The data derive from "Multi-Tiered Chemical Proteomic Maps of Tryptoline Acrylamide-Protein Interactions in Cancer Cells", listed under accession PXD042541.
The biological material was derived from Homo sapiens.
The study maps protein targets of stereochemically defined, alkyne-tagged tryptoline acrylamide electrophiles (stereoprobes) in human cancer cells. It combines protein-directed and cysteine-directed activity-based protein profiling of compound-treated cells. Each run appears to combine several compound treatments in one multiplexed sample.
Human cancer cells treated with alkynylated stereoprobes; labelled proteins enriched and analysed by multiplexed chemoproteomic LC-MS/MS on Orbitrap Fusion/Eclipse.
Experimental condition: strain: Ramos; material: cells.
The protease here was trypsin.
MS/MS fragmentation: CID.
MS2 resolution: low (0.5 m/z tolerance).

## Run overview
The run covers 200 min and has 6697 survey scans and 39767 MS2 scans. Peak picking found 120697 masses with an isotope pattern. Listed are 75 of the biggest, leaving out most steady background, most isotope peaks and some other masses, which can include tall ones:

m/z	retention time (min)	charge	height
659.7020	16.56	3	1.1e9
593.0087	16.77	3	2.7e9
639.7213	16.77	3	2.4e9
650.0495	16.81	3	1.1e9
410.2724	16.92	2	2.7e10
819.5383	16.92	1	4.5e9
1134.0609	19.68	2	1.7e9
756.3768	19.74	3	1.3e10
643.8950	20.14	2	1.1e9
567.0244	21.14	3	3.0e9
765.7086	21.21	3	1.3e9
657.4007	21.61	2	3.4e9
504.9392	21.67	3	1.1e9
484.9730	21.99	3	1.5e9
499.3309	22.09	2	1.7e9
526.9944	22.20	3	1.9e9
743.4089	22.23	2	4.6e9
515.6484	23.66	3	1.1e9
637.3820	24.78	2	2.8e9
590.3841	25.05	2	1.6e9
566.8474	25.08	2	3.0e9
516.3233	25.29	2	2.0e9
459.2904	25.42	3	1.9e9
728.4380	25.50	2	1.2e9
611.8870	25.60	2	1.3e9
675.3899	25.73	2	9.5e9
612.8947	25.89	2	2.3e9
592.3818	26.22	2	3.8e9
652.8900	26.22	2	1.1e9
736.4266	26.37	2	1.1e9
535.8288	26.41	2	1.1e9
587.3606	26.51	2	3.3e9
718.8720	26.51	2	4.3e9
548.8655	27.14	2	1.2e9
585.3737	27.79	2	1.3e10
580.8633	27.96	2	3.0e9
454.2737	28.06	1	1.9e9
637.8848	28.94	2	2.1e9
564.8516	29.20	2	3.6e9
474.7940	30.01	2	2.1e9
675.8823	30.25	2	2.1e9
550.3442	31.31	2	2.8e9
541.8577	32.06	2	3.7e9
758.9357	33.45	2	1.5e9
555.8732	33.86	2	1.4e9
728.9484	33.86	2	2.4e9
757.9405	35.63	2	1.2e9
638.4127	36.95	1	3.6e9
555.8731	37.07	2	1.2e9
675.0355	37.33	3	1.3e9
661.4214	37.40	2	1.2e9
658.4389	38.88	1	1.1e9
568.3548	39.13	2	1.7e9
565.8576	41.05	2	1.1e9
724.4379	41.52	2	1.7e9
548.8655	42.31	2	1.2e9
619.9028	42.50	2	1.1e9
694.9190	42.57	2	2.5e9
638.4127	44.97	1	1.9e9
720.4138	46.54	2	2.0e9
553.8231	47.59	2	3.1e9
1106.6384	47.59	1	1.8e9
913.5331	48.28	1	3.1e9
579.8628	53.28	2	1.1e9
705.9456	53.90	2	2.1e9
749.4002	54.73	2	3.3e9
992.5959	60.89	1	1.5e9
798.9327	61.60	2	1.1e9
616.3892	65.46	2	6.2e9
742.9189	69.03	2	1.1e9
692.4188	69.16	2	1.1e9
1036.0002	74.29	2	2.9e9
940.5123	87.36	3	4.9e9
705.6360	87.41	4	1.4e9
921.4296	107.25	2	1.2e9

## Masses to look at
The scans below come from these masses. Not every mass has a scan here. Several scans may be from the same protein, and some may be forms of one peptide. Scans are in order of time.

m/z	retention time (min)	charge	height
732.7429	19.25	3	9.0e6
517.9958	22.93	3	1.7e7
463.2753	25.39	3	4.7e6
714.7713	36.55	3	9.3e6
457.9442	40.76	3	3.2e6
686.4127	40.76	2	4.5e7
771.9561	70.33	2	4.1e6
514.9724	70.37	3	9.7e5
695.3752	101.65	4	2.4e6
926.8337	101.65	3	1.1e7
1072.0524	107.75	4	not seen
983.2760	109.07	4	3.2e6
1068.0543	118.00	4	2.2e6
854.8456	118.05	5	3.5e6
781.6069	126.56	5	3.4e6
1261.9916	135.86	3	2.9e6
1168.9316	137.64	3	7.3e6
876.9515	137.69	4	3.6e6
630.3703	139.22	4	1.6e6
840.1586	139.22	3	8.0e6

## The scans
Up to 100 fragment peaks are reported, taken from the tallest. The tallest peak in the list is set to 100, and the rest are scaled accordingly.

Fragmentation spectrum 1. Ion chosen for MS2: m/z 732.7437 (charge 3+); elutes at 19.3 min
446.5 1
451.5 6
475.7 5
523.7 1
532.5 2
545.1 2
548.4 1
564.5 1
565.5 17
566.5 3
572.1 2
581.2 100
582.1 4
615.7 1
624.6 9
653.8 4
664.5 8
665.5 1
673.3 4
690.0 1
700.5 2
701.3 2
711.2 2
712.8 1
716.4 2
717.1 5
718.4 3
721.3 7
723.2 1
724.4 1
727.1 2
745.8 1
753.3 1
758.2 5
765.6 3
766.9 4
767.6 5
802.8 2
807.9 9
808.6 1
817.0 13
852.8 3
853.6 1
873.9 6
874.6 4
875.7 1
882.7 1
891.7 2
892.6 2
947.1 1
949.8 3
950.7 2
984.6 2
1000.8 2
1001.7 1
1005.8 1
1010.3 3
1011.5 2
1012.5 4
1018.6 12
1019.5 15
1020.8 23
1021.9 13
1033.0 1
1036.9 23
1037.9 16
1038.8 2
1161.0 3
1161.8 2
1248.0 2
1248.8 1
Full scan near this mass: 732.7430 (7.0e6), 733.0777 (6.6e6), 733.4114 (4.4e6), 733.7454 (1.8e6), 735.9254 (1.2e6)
Interpretation: (+304.21)-LRESTPGDSPSTVNK(+304.21) (99%)
Ions assigned: 451.5 [y1], 565.5 [y2], 566.5 [y2 isotope], 581.2 [b8++], 624.6 [b9++], 653.8 [y10++], 664.5 [y3], 665.5 [y3 isotope], 765.6 [y4], 807.9 [b13-H2O++ or b13-NH3++], 852.8 [y5], 853.6 [y5 isotope], 874.6 [b5-NH3], 875.7 [b5-NH3 isotope], 891.7 [b5], 892.6 [b5 isotope], 949.8 [y6], 950.7 [y6 isotope], 1018.6 [y7-H2O], 1036.9 [y7], 1037.9 [y7 isotope], 1248.0 [b9], 1248.8 [b9 isotope]

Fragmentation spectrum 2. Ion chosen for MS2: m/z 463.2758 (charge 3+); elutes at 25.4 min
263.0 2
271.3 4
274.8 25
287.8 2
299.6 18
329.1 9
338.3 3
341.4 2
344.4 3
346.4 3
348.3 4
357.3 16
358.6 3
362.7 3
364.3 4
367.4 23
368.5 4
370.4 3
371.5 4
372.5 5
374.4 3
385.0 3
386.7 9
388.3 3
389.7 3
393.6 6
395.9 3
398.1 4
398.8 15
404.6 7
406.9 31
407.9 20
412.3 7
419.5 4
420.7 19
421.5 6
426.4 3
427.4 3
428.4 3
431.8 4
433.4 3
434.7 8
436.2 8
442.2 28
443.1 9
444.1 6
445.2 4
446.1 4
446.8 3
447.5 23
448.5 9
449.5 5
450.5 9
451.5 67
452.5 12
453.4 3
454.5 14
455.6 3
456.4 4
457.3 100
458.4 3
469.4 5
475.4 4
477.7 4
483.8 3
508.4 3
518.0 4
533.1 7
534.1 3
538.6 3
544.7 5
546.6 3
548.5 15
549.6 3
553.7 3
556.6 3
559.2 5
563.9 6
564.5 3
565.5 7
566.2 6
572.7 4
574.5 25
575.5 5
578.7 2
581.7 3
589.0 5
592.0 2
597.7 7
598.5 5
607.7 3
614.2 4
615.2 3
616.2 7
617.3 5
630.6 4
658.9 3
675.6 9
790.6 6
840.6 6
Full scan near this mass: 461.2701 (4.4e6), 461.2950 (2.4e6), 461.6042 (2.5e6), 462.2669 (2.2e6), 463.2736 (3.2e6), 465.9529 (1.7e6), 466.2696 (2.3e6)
Interpretation: (+304.21)-VAVTDM(+15.99)K(+304.21) (95%)
Ions assigned: 357.3 [y3++], 398.8 [y4-H2O++], 447.5 [a2], 451.5 [y1], 452.5 [y1 isotope], 475.4 [b2], 574.5 [b3], 575.5 [b3 isotope], 675.6 [b4], 790.6 [b5]

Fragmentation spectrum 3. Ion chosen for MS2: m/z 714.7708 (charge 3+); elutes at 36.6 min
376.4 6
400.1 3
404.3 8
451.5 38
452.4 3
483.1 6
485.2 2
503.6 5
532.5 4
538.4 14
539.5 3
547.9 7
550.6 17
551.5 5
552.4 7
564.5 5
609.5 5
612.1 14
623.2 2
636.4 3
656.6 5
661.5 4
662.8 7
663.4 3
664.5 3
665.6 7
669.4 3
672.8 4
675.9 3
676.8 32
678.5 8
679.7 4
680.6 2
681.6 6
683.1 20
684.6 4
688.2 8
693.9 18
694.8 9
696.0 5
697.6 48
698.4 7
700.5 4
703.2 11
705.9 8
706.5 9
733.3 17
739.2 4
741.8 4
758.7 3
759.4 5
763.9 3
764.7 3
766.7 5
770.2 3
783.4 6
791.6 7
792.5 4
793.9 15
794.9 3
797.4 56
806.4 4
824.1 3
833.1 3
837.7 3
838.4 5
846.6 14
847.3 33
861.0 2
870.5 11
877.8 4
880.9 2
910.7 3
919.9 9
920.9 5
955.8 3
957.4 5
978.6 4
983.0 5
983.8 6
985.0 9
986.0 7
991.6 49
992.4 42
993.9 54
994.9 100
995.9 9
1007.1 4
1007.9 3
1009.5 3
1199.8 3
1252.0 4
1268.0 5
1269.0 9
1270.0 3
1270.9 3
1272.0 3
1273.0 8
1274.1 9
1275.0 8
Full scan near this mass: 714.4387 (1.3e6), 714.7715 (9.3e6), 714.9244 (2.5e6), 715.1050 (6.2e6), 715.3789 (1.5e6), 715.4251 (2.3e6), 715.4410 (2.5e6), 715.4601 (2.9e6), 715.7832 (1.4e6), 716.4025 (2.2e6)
Interpretation: (+304.21)-VQK(+304.21)EEELQVK(+304.21) (99%)
Ions assigned: 404.3 [b1], 451.5 [y1], 452.4 [y1 isotope], 550.6 [y2], 551.5 [y2 isotope], 612.1 [b5++], 676.8 [b6++], 678.5 [y3], 679.7 [y3 isotope], 733.3 [b7++], 791.6 [y4], 792.5 [y4 isotope], 797.4 [b8++], 846.6 [b9++], 870.5 [y9++]

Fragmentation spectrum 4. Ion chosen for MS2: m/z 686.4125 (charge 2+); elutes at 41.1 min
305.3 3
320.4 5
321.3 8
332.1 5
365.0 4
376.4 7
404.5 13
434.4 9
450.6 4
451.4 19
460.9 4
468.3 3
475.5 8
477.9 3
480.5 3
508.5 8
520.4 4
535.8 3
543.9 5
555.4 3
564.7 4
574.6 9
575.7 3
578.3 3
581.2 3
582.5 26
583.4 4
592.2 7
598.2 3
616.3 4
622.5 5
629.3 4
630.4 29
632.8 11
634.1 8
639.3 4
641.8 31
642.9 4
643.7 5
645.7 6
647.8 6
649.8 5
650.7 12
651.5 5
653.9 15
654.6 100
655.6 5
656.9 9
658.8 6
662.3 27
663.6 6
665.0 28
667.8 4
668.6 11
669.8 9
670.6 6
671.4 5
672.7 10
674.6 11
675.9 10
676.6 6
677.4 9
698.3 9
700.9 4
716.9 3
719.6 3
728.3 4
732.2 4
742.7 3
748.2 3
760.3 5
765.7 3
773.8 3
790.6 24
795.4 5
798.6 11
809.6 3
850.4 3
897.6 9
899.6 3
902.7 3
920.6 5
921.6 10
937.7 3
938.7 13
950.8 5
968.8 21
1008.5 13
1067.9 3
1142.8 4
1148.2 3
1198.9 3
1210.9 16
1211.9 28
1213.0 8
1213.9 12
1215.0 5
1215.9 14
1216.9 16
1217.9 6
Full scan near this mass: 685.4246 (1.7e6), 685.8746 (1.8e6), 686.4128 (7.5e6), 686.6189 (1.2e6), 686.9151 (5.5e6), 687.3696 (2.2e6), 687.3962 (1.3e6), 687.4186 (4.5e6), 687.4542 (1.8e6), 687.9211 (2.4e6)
Against scan 2, this peptide measures about 16.00 Da lighter. Shared peaks include scan 2's b2, b3, b5 and y1.
Interpretation: (+304.21)-VAVTDMK(+304.21) (95%)
Ions assigned: 376.4 [a1], 404.5 [b1], 434.4 [y1-NH3], 451.4 [y1], 475.5 [b2], 574.6 [b3], 575.7 [b3 isotope], 582.5 [y2], 583.4 [y2 isotope], 677.4 [precursor-H2O++], 790.6 [b5], 798.6 [y4], 897.6 [y5], 921.6 [b6], 968.8 [y6]

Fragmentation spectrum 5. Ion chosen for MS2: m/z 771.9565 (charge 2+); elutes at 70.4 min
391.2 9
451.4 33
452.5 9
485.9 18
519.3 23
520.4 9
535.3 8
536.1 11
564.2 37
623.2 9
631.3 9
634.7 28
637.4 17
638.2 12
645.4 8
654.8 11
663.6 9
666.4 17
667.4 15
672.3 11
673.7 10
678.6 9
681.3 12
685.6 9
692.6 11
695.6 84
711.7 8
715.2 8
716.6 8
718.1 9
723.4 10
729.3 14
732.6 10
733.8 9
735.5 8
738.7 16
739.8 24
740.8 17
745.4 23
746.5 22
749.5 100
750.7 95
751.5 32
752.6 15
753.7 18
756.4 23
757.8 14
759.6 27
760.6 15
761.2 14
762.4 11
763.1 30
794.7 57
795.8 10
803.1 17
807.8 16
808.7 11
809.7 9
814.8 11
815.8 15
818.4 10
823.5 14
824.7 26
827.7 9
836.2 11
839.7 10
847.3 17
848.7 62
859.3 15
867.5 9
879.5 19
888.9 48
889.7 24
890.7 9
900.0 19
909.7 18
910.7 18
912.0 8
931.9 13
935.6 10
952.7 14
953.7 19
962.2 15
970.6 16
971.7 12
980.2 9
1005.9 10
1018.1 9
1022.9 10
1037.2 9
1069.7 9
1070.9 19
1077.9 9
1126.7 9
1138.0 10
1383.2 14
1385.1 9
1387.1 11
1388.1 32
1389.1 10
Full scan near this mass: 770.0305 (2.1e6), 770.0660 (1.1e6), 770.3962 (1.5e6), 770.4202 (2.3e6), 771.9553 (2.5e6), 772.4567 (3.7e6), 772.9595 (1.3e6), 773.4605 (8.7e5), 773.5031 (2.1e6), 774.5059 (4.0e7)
Interpretation: (+304.21)-TIDDVPFK(+304.21) (95%)
Ions assigned: 451.4 [y1], 452.5 [y1 isotope], 634.7 [b3], 678.6 [y3-NH3], 695.6 [y3], 749.5 [b4], 763.1 [precursor-H2O++], 794.7 [y4], 795.8 [y4 isotope], 848.7 [b5], 909.7 [y5]

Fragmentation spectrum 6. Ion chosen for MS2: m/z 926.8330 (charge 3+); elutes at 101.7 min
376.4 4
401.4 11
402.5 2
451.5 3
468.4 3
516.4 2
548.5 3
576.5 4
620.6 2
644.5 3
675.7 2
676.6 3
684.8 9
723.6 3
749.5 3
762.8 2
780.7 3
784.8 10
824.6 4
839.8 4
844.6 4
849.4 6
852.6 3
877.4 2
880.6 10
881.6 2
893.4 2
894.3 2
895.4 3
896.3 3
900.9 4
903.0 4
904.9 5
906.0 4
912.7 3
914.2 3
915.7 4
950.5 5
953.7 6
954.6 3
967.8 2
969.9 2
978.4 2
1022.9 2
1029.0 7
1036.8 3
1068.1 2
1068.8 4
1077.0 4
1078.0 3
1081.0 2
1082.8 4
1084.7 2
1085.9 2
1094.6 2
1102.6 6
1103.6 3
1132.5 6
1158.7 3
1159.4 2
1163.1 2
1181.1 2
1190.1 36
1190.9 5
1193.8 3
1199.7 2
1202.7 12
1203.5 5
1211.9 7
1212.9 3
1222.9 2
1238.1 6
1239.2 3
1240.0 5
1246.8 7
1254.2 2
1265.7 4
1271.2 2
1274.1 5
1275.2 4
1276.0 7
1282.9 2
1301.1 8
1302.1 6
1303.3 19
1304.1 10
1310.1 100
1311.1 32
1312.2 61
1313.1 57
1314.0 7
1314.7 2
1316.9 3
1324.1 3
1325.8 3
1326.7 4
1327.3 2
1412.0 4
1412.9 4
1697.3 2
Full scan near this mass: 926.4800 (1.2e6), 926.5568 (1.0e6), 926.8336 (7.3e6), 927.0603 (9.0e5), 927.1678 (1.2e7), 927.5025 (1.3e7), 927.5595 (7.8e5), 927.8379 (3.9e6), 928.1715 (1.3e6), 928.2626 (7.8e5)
Interpretation: (+304.21)-ASLFTEEEAEQYK(+304.21)QDLIR (99%)
Ions assigned: 376.4 [b1], 401.4 [y3], 402.5 [y3 isotope], 516.4 [y4], 548.5 [a3], 576.5 [b3], 644.5 [y5], 684.8 [y8++], 723.6 [b4], 784.8 [y10++], 824.6 [b5], 953.7 [b6], 954.6 [b6 isotope], 1082.8 [b7], 1158.7 [y16++], 1190.1 [b15++], 1282.9 [b9]

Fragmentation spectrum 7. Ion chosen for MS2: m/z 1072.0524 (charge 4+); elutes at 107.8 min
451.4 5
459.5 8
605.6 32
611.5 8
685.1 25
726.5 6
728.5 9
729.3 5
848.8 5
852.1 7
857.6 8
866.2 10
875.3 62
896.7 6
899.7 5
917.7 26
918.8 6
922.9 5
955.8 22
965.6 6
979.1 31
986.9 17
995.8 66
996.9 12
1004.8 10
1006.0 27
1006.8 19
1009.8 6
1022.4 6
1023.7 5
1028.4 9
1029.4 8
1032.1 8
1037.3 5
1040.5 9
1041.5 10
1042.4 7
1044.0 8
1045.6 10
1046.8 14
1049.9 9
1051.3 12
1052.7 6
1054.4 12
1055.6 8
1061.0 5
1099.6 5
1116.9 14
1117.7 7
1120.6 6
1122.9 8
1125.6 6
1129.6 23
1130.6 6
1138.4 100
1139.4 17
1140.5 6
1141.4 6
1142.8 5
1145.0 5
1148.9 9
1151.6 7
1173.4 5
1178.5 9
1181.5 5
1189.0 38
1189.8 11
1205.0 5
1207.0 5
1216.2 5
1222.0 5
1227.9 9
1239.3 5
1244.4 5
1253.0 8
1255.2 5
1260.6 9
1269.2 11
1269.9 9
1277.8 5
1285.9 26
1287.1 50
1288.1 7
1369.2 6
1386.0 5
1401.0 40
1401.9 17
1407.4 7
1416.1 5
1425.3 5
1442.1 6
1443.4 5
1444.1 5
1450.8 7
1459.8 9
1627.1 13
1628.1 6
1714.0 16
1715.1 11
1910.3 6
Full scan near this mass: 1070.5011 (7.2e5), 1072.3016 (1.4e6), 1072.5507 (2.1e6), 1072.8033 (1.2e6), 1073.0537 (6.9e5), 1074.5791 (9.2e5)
Interpretation: (+304.21)-AM(+15.99)VADNSLYDPESPVTPSTPGSPPVSPGPLSPGGTPGK(+304.21) (99%)
Ions assigned: 451.4 [y1], 459.5 [y7++], 605.6 [y3], 685.1 [y12++], 875.3 [y16++], 917.7 [y7], 922.9 [b6], 955.8 [b15++], 986.9 [y19-H2O++ or y8-H2O], 995.8 [y19++], 1004.8 [y8], 1009.8 [b7], 1122.9 [b8], 1129.6 [y22-H2O++], 1138.4 [y22++], 1148.9 [b19++], 1189.0 [y23++], 1260.6 [b22-H2O++], 1269.2 [b22++], 1285.9 [b9], 1287.1 [y25++], 1369.2 [y12], 1401.0 [b10], 1401.9 [b10 isotope], 1416.1 [b25++], 1627.1 [b12], 1628.1 [b12 isotope], 1714.0 [b13], 1715.1 [b13 isotope], 1910.3 [b15]

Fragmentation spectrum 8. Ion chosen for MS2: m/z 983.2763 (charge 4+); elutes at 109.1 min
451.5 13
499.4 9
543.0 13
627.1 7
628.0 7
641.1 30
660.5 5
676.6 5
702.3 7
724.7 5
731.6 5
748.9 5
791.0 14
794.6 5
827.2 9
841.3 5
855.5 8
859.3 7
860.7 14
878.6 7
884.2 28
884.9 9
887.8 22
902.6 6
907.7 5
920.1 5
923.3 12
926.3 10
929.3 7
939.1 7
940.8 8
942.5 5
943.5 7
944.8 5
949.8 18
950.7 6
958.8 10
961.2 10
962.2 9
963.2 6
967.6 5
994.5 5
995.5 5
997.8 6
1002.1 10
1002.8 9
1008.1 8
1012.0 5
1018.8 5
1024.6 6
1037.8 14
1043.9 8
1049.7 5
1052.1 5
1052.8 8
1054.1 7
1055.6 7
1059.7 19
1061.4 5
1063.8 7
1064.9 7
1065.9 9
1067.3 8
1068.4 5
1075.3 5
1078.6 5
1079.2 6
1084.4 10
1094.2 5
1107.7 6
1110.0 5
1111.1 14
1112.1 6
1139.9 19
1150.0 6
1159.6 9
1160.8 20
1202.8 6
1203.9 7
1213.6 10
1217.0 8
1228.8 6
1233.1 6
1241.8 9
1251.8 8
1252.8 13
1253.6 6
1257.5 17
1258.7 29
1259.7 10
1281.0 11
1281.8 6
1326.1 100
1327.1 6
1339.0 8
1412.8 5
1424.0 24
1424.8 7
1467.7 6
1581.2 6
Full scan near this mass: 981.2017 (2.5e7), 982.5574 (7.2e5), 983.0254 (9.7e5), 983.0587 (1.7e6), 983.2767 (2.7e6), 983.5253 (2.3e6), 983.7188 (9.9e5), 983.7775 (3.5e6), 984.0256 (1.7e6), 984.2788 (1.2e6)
Interpretation: (+304.21)-LELAEHSPVPAGFGFSAAAGEMSDEEIK(+304.21)K(+304.21) (99%)
Ions assigned: 451.5 [y1], 543.0 [b7++], 641.1 [b9++], 660.5 [b3], 731.6 [b4], 827.2 [b13++], 855.5 [b14++], 860.7 [b5], 887.8 [y10++], 923.3 [y11++], 929.3 [b15++], 958.8 [y12++], 997.8 [b6], 1008.1 [b17++], 1037.8 [y14++], 1043.9 [b18++], 1079.2 [b19++], 1111.1 [y15++], 1139.9 [y16++], 1160.8 [b28+++], 1213.6 [y17++], 1241.8 [y18++], 1252.8 [a9], 1281.0 [b9], 1281.8 [b9 isotope], 1326.1 [y20++], 1339.0 [b24++], 1424.0 [y22++]

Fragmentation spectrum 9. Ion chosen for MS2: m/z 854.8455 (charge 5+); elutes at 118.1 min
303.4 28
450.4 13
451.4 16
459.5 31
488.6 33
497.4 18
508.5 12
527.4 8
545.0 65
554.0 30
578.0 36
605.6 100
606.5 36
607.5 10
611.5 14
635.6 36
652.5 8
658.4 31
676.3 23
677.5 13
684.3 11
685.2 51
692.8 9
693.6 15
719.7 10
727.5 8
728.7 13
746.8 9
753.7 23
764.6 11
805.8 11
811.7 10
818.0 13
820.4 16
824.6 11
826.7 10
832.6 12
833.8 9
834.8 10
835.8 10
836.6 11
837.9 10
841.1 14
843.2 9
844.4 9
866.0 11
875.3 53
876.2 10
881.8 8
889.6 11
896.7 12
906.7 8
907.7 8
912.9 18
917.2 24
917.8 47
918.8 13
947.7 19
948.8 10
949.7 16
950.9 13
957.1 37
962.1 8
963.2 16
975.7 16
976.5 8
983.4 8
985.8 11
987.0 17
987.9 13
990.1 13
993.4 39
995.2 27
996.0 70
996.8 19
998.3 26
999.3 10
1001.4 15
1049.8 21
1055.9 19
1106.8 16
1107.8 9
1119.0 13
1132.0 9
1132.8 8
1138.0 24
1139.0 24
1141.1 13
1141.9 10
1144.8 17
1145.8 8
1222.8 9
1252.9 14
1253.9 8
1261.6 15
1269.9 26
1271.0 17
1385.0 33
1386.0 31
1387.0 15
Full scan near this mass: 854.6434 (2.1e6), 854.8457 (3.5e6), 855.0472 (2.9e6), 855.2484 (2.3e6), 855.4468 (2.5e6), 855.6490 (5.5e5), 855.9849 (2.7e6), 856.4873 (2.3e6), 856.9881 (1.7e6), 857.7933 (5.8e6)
Interpretation: (+304.21)-AMVADNSLYDPESPVTPSTPGSPPVSPGPLSPGGTPGK(+304.21) picked at isotope +1 (98%)
Ions assigned: 451.4 [y1], 459.5 [y7++], 508.5 [y2], 605.6 [y3], 635.6 [b9++], 685.2 [y12++], 728.7 [y13++], 875.3 [y16++], 889.6 [b6-NH3], 906.7 [b6], 917.8 [y7], 918.8 [y7 isotope], 975.7 [b7-H2O], 993.4 [b7], 996.0 [y19++], 1106.8 [b8], 1107.8 [b8 isotope], 1261.6 [b22++], 1269.9 [b9], 1271.0 [b9 isotope], 1385.0 [b10], 1386.0 [b10 isotope]

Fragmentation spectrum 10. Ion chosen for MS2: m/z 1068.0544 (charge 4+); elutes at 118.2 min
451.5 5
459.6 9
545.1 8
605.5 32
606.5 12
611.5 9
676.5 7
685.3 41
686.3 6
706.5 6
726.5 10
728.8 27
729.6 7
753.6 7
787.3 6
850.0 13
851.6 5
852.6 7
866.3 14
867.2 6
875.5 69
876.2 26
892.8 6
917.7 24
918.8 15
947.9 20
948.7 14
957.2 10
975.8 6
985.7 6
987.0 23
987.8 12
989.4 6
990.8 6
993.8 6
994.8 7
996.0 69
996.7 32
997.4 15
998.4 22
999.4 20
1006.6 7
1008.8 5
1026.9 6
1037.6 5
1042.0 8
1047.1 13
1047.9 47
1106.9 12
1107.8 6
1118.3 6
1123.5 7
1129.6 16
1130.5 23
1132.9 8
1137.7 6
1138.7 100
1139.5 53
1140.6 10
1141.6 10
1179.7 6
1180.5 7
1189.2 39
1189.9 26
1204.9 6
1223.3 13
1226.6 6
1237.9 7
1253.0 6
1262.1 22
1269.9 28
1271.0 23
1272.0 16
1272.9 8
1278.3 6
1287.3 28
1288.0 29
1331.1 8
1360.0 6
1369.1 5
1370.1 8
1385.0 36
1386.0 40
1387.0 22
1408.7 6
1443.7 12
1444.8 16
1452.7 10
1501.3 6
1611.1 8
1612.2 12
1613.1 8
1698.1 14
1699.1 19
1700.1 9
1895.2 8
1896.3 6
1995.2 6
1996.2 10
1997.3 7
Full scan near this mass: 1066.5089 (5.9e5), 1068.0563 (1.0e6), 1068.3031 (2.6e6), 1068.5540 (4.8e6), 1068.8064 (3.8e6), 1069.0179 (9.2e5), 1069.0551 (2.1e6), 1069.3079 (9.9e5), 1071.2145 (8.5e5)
Against scan 7, this peptide measures about 15.99 Da lighter. Recurring here: that scan's y1, y3, y7, y7++, y12, y12++, y16++ and y19++. Moved by the same mass: scan 7's b7 to 993.8, b8 to 1106.9, b9 to 1269.9, b10 to 1385.0, b12 to 1611.1.
Interpretation: (+304.21)-AMVADNSLYDPESPVTPSTPGSPPVSPGPLSPGGTPGK(+304.21) (99%)
Ions assigned: 451.5 [y1], 459.6 [y7++], 605.5 [y3], 685.3 [y12++], 706.5 [y4], 728.8 [y13++], 875.5 [y16++], 917.7 [y7], 918.8 [y7 isotope], 975.8 [b7-H2O], 993.8 [b7], 996.0 [y19++], 998.4 [b16++], 1106.9 [b8], 1107.8 [b8 isotope], 1269.9 [b9], 1271.0 [b9 isotope], 1369.1 [y12], 1385.0 [b10], 1386.0 [y27-H2O++], 1443.7 [y28++], 1611.1 [b12], 1698.1 [b13], 1995.2 [b16]

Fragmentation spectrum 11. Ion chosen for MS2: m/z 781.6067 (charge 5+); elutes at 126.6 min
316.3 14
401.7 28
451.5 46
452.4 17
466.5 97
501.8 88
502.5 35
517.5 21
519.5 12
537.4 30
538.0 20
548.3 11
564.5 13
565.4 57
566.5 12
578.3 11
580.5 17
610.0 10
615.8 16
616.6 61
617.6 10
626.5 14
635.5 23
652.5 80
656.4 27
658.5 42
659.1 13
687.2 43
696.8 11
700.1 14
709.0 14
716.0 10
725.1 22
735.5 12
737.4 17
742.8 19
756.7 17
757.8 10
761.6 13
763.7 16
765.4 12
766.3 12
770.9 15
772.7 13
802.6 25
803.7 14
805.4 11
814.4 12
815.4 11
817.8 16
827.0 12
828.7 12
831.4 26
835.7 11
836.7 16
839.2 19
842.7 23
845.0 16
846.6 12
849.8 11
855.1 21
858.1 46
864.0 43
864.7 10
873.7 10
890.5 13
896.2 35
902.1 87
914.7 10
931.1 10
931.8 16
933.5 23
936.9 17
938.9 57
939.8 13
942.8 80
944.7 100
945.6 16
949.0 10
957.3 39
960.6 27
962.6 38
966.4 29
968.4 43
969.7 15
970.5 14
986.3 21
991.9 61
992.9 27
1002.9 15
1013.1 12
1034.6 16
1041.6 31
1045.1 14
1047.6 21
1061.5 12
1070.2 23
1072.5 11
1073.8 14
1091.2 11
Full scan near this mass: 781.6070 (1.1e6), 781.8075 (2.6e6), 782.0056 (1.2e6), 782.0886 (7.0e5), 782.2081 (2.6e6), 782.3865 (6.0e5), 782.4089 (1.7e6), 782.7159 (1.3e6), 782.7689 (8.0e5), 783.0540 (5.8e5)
Interpretation: (+304.21)-LVVWEAAQNGADEGTELASNTHNIAQDLSNK(+304.21) (99%)
Ions assigned: 451.5 [y1], 452.4 [y1 isotope], 517.5 [b2], 565.4 [y2], 566.5 [y2 isotope], 616.6 [b3], 617.6 [b3 isotope], 652.5 [y3], 687.2 [y16+++ or b10++], 765.4 [y4], 802.6 [b4], 803.7 [b4 isotope], 864.0 [y22+++], 902.1 [y23+++], 931.8 [b5], 944.7 [y24+++], 968.4 [y25+++], 991.9 [y26+++], 1073.8 [b7]

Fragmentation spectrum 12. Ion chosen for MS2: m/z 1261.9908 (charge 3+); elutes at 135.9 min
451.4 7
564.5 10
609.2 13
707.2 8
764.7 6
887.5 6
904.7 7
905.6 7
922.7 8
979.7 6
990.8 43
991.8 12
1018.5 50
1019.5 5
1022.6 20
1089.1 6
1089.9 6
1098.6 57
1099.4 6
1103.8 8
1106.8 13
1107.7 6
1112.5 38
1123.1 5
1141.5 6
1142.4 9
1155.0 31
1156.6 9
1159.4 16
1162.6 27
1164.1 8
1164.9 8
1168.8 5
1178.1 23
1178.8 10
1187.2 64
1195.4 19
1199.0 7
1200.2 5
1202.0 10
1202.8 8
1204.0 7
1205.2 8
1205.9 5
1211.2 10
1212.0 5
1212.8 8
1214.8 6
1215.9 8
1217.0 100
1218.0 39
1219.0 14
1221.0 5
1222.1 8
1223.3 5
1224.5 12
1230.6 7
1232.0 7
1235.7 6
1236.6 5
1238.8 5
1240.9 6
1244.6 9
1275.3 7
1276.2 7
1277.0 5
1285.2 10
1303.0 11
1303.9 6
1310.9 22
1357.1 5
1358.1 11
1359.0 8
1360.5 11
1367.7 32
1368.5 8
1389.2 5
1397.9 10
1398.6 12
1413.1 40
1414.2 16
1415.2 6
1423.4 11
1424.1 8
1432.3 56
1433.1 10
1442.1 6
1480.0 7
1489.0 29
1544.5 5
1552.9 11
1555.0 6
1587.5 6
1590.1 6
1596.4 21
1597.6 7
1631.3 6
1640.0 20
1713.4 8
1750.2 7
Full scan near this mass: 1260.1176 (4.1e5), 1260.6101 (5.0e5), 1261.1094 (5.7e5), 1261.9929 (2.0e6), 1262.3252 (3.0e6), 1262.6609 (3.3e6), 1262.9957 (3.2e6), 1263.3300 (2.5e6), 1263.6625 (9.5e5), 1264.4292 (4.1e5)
Interpretation: NSGTFSSQIENTPILC(+57.02)PFHLQPVPEPETVLK(+304.21) (70%)
Ions assigned: 451.4 [y1], 564.5 [y2], 609.2 [y8++], 707.2 [y10++], 764.7 [y4], 904.7 [b9-H2O], 922.7 [b9], 990.8 [y6], 991.8 [y6 isotope], 1018.5 [y15++], 1098.6 [y16++], 1155.0 [y17++], 1195.4 [y29+++], 1199.0 [y8-H2O], 1217.0 [y8], 1218.0 [y8 isotope], 1224.5 [y30+++], 1367.7 [y21++], 1397.9 [b25++], 1413.1 [y10], 1414.2 [y10 isotope], 1590.1 [b15], 1750.2 [b16]

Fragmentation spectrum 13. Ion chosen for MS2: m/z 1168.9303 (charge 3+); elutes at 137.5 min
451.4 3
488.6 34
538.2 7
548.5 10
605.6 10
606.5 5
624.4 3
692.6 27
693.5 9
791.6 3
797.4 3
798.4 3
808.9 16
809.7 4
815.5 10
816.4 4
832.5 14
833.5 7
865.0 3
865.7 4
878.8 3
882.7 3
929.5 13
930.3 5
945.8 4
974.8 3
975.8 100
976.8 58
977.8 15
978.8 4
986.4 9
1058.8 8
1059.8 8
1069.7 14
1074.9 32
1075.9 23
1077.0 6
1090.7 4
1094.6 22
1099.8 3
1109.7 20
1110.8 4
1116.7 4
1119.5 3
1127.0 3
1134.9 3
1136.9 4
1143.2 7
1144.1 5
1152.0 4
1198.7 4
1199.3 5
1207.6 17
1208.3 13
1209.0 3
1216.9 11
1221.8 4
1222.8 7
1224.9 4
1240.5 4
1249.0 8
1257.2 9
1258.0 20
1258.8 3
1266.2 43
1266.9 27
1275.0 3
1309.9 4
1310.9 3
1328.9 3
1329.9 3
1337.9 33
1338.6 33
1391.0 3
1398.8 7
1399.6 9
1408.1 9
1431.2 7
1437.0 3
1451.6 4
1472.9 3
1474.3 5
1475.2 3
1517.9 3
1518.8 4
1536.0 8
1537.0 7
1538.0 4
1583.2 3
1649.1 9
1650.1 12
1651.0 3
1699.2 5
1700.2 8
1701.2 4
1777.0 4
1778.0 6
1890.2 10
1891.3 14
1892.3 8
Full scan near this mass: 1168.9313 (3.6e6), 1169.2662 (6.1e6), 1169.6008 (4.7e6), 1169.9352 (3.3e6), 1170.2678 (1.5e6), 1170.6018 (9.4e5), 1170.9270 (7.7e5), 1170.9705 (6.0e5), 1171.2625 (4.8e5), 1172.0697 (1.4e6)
Interpretation: NDQNSSGEPEYSQVIQINLNSIVPSVSGPK(+304.21) (99%)
Ions assigned: 451.4 [y1], 488.6 [y7++], 548.5 [y2], 605.6 [y3], 606.5 [y3 isotope], 692.6 [y4], 693.5 [y4 isotope], 791.6 [y5], 808.9 [y13++], 815.5 [b8-NH3], 816.4 [b8-NH3 isotope], 832.5 [b8], 833.5 [b8 isotope], 878.8 [y6], 929.5 [b9 or y15++], 945.8 [b17++], 975.8 [y7], 976.8 [y7 isotope], 1058.8 [b10], 1074.9 [y8], 1075.9 [y8 isotope], 1221.8 [b11], 1258.0 [y10-NH3], 1258.8 [y10-NH3 isotope], 1275.0 [y10], 1536.0 [b14], 1537.0 [b14 isotope], 1649.1 [b15], 1777.0 [b16], 1890.2 [b17], 1891.3 [b17 isotope]

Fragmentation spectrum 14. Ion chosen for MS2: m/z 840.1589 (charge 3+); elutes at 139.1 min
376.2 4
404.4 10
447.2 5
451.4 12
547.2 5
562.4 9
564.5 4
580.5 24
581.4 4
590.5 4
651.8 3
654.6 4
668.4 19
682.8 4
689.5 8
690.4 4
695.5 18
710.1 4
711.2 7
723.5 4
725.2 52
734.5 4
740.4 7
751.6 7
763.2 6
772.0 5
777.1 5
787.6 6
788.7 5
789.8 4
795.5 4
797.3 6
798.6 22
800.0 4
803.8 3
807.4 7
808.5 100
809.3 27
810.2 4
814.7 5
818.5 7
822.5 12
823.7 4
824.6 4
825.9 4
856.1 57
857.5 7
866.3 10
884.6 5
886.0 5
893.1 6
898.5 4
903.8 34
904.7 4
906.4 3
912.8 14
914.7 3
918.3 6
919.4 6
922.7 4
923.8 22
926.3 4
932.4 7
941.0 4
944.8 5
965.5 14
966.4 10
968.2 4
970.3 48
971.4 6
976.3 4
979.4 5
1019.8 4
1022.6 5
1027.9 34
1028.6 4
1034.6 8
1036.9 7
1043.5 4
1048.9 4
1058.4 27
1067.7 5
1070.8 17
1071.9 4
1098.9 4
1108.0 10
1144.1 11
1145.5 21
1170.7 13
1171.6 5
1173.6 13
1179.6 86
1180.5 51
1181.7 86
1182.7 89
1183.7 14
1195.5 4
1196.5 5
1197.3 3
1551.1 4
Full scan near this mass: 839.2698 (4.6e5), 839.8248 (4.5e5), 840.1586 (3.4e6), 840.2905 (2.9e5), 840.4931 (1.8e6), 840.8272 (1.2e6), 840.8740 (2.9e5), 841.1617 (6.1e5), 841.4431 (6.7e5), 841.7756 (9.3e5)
Interpretation: (+304.21)-VGEVVDK(+304.21)LFDLDEK(+304.21) (99%)
Ions assigned: 404.4 [b1], 451.4 [y1], 562.4 [a3 or y2-H2O], 580.5 [y2], 581.4 [y2 isotope], 590.5 [b3], 668.4 [b7++], 689.5 [b4], 690.4 [b4 isotope], 695.5 [y3], 725.2 [b8++], 798.6 [b9++], 808.5 [y4], 856.1 [b10++], 866.3 [y9++], 903.8 [b6], 904.7 [b6 isotope], 912.8 [b11++], 923.8 [y5], 965.5 [y11++], 970.3 [b12++], 1034.6 [b13++], 1058.4 [y13++], 1070.8 [y6], 1071.9 [y6 isotope]

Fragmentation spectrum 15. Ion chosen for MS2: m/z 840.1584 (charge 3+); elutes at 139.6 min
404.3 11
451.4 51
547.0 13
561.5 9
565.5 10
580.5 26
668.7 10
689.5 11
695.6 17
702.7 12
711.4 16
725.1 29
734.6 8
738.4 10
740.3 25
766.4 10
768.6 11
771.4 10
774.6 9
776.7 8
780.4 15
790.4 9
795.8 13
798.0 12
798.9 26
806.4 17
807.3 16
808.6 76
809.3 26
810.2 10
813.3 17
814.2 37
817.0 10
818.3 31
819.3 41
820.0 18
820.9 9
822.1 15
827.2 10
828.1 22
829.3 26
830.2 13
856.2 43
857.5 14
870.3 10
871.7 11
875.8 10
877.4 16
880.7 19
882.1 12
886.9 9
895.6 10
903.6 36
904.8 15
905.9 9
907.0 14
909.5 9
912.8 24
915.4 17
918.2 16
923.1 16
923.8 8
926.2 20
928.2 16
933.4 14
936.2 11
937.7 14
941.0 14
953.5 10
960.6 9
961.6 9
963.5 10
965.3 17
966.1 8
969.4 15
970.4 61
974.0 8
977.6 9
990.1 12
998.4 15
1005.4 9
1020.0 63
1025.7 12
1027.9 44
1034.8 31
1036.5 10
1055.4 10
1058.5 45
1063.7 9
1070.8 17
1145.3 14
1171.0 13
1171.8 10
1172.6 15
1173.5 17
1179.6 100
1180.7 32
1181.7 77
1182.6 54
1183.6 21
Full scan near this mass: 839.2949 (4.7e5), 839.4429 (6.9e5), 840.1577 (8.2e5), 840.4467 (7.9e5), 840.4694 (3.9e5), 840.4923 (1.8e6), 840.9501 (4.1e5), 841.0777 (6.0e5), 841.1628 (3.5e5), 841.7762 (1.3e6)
The same precursor as scan 14 and at about the same time. Shared peaks include scan 14's b11++, b12++, b13++, y1, y2, y4, y11++ and y13++.
Interpretation: (+304.21)-VGEVVDK(+304.21)LFDLDEK(+304.21) (99%)
Ions assigned: 404.3 [b1], 451.4 [y1], 580.5 [y2], 668.7 [b7++], 689.5 [b4], 725.1 [b8++], 808.6 [y4], 856.2 [b10++], 903.6 [b6], 904.8 [b6 isotope], 912.8 [b11++], 965.3 [y11++], 970.4 [b12++], 1034.8 [b13++], 1058.5 [y13++]

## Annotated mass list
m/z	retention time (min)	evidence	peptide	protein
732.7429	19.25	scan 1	(+304.21)-LRESTPGDSPSTVNK(+304.21)	UBAP2
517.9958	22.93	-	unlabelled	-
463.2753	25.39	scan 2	(+304.21)-VAVTDM(+15.99)K(+304.21)	IREB2
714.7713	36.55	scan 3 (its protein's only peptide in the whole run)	(+304.21)-VQK(+304.21)EEELQVK(+304.21)	BTN2A1 (rests on one peptide)
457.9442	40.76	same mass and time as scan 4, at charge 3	(+304.21)-VAVTDMK(+304.21)	IREB2
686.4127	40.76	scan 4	(+304.21)-VAVTDMK(+304.21)	IREB2
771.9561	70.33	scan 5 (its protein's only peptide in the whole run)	(+304.21)-TIDDVPFK(+304.21)	FNIP1 (rests on one peptide)
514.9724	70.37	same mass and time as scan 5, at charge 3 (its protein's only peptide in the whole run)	(+304.21)-TIDDVPFK(+304.21)	FNIP1 (rests on one peptide)
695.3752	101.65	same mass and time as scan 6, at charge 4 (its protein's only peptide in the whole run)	(+304.21)-ASLFTEEEAEQYK(+304.21)QDLIR	ZBED4 (rests on one peptide)
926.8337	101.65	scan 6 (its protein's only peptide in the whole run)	(+304.21)-ASLFTEEEAEQYK(+304.21)QDLIR	ZBED4 (rests on one peptide)
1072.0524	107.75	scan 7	(+304.21)-AM(+15.99)VADNSLYDPESPVTPSTPGSPPVSPGPLSPGGTPGK(+304.21)	RELL1
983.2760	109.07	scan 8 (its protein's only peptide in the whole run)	(+304.21)-LELAEHSPVPAGFGFSAAAGEMSDEEIK(+304.21)K(+304.21)	BRAP (rests on one peptide)
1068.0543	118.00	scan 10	(+304.21)-AMVADNSLYDPESPVTPSTPGSPPVSPGPLSPGGTPGK(+304.21)	RELL1
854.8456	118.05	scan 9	(+304.21)-AMVADNSLYDPESPVTPSTPGSPPVSPGPLSPGGTPGK(+304.21) picked at isotope +1	RELL1
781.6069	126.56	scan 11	(+304.21)-LVVWEAAQNGADEGTELASNTHNIAQDLSNK(+304.21)	UBAP2
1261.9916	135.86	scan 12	NSGTFSSQIENTPILC(+57.02)PFHLQPVPEPETVLK(+304.21) (uncertain)	IREB2, if the peptide is right
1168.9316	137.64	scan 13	NDQNSSGEPEYSQVIQINLNSIVPSVSGPK(+304.21)	IREB2
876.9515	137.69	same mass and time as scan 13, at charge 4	NDQNSSGEPEYSQVIQINLNSIVPSVSGPK(+304.21)	IREB2
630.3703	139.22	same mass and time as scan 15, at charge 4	(+304.21)-VGEVVDK(+304.21)LFDLDEK(+304.21)	SAAL1
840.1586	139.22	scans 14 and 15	(+304.21)-VGEVVDK(+304.21)LFDLDEK(+304.21)	SAAL1

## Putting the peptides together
- Scans 1 and 11: 2 peptides of Ubiquitin-associated protein 2 (UBAP2, Q5T6F2). These scans cover residues 212-242 and 465-479 of its 1119 residues.
- Scans 2, 4 and 13: 2 peptides of Iron-responsive element-binding protein 2 (IREB2, P48200). These scans cover residues 420-449 and 455-461 of its 963 residues. Scan 12 may belong here too.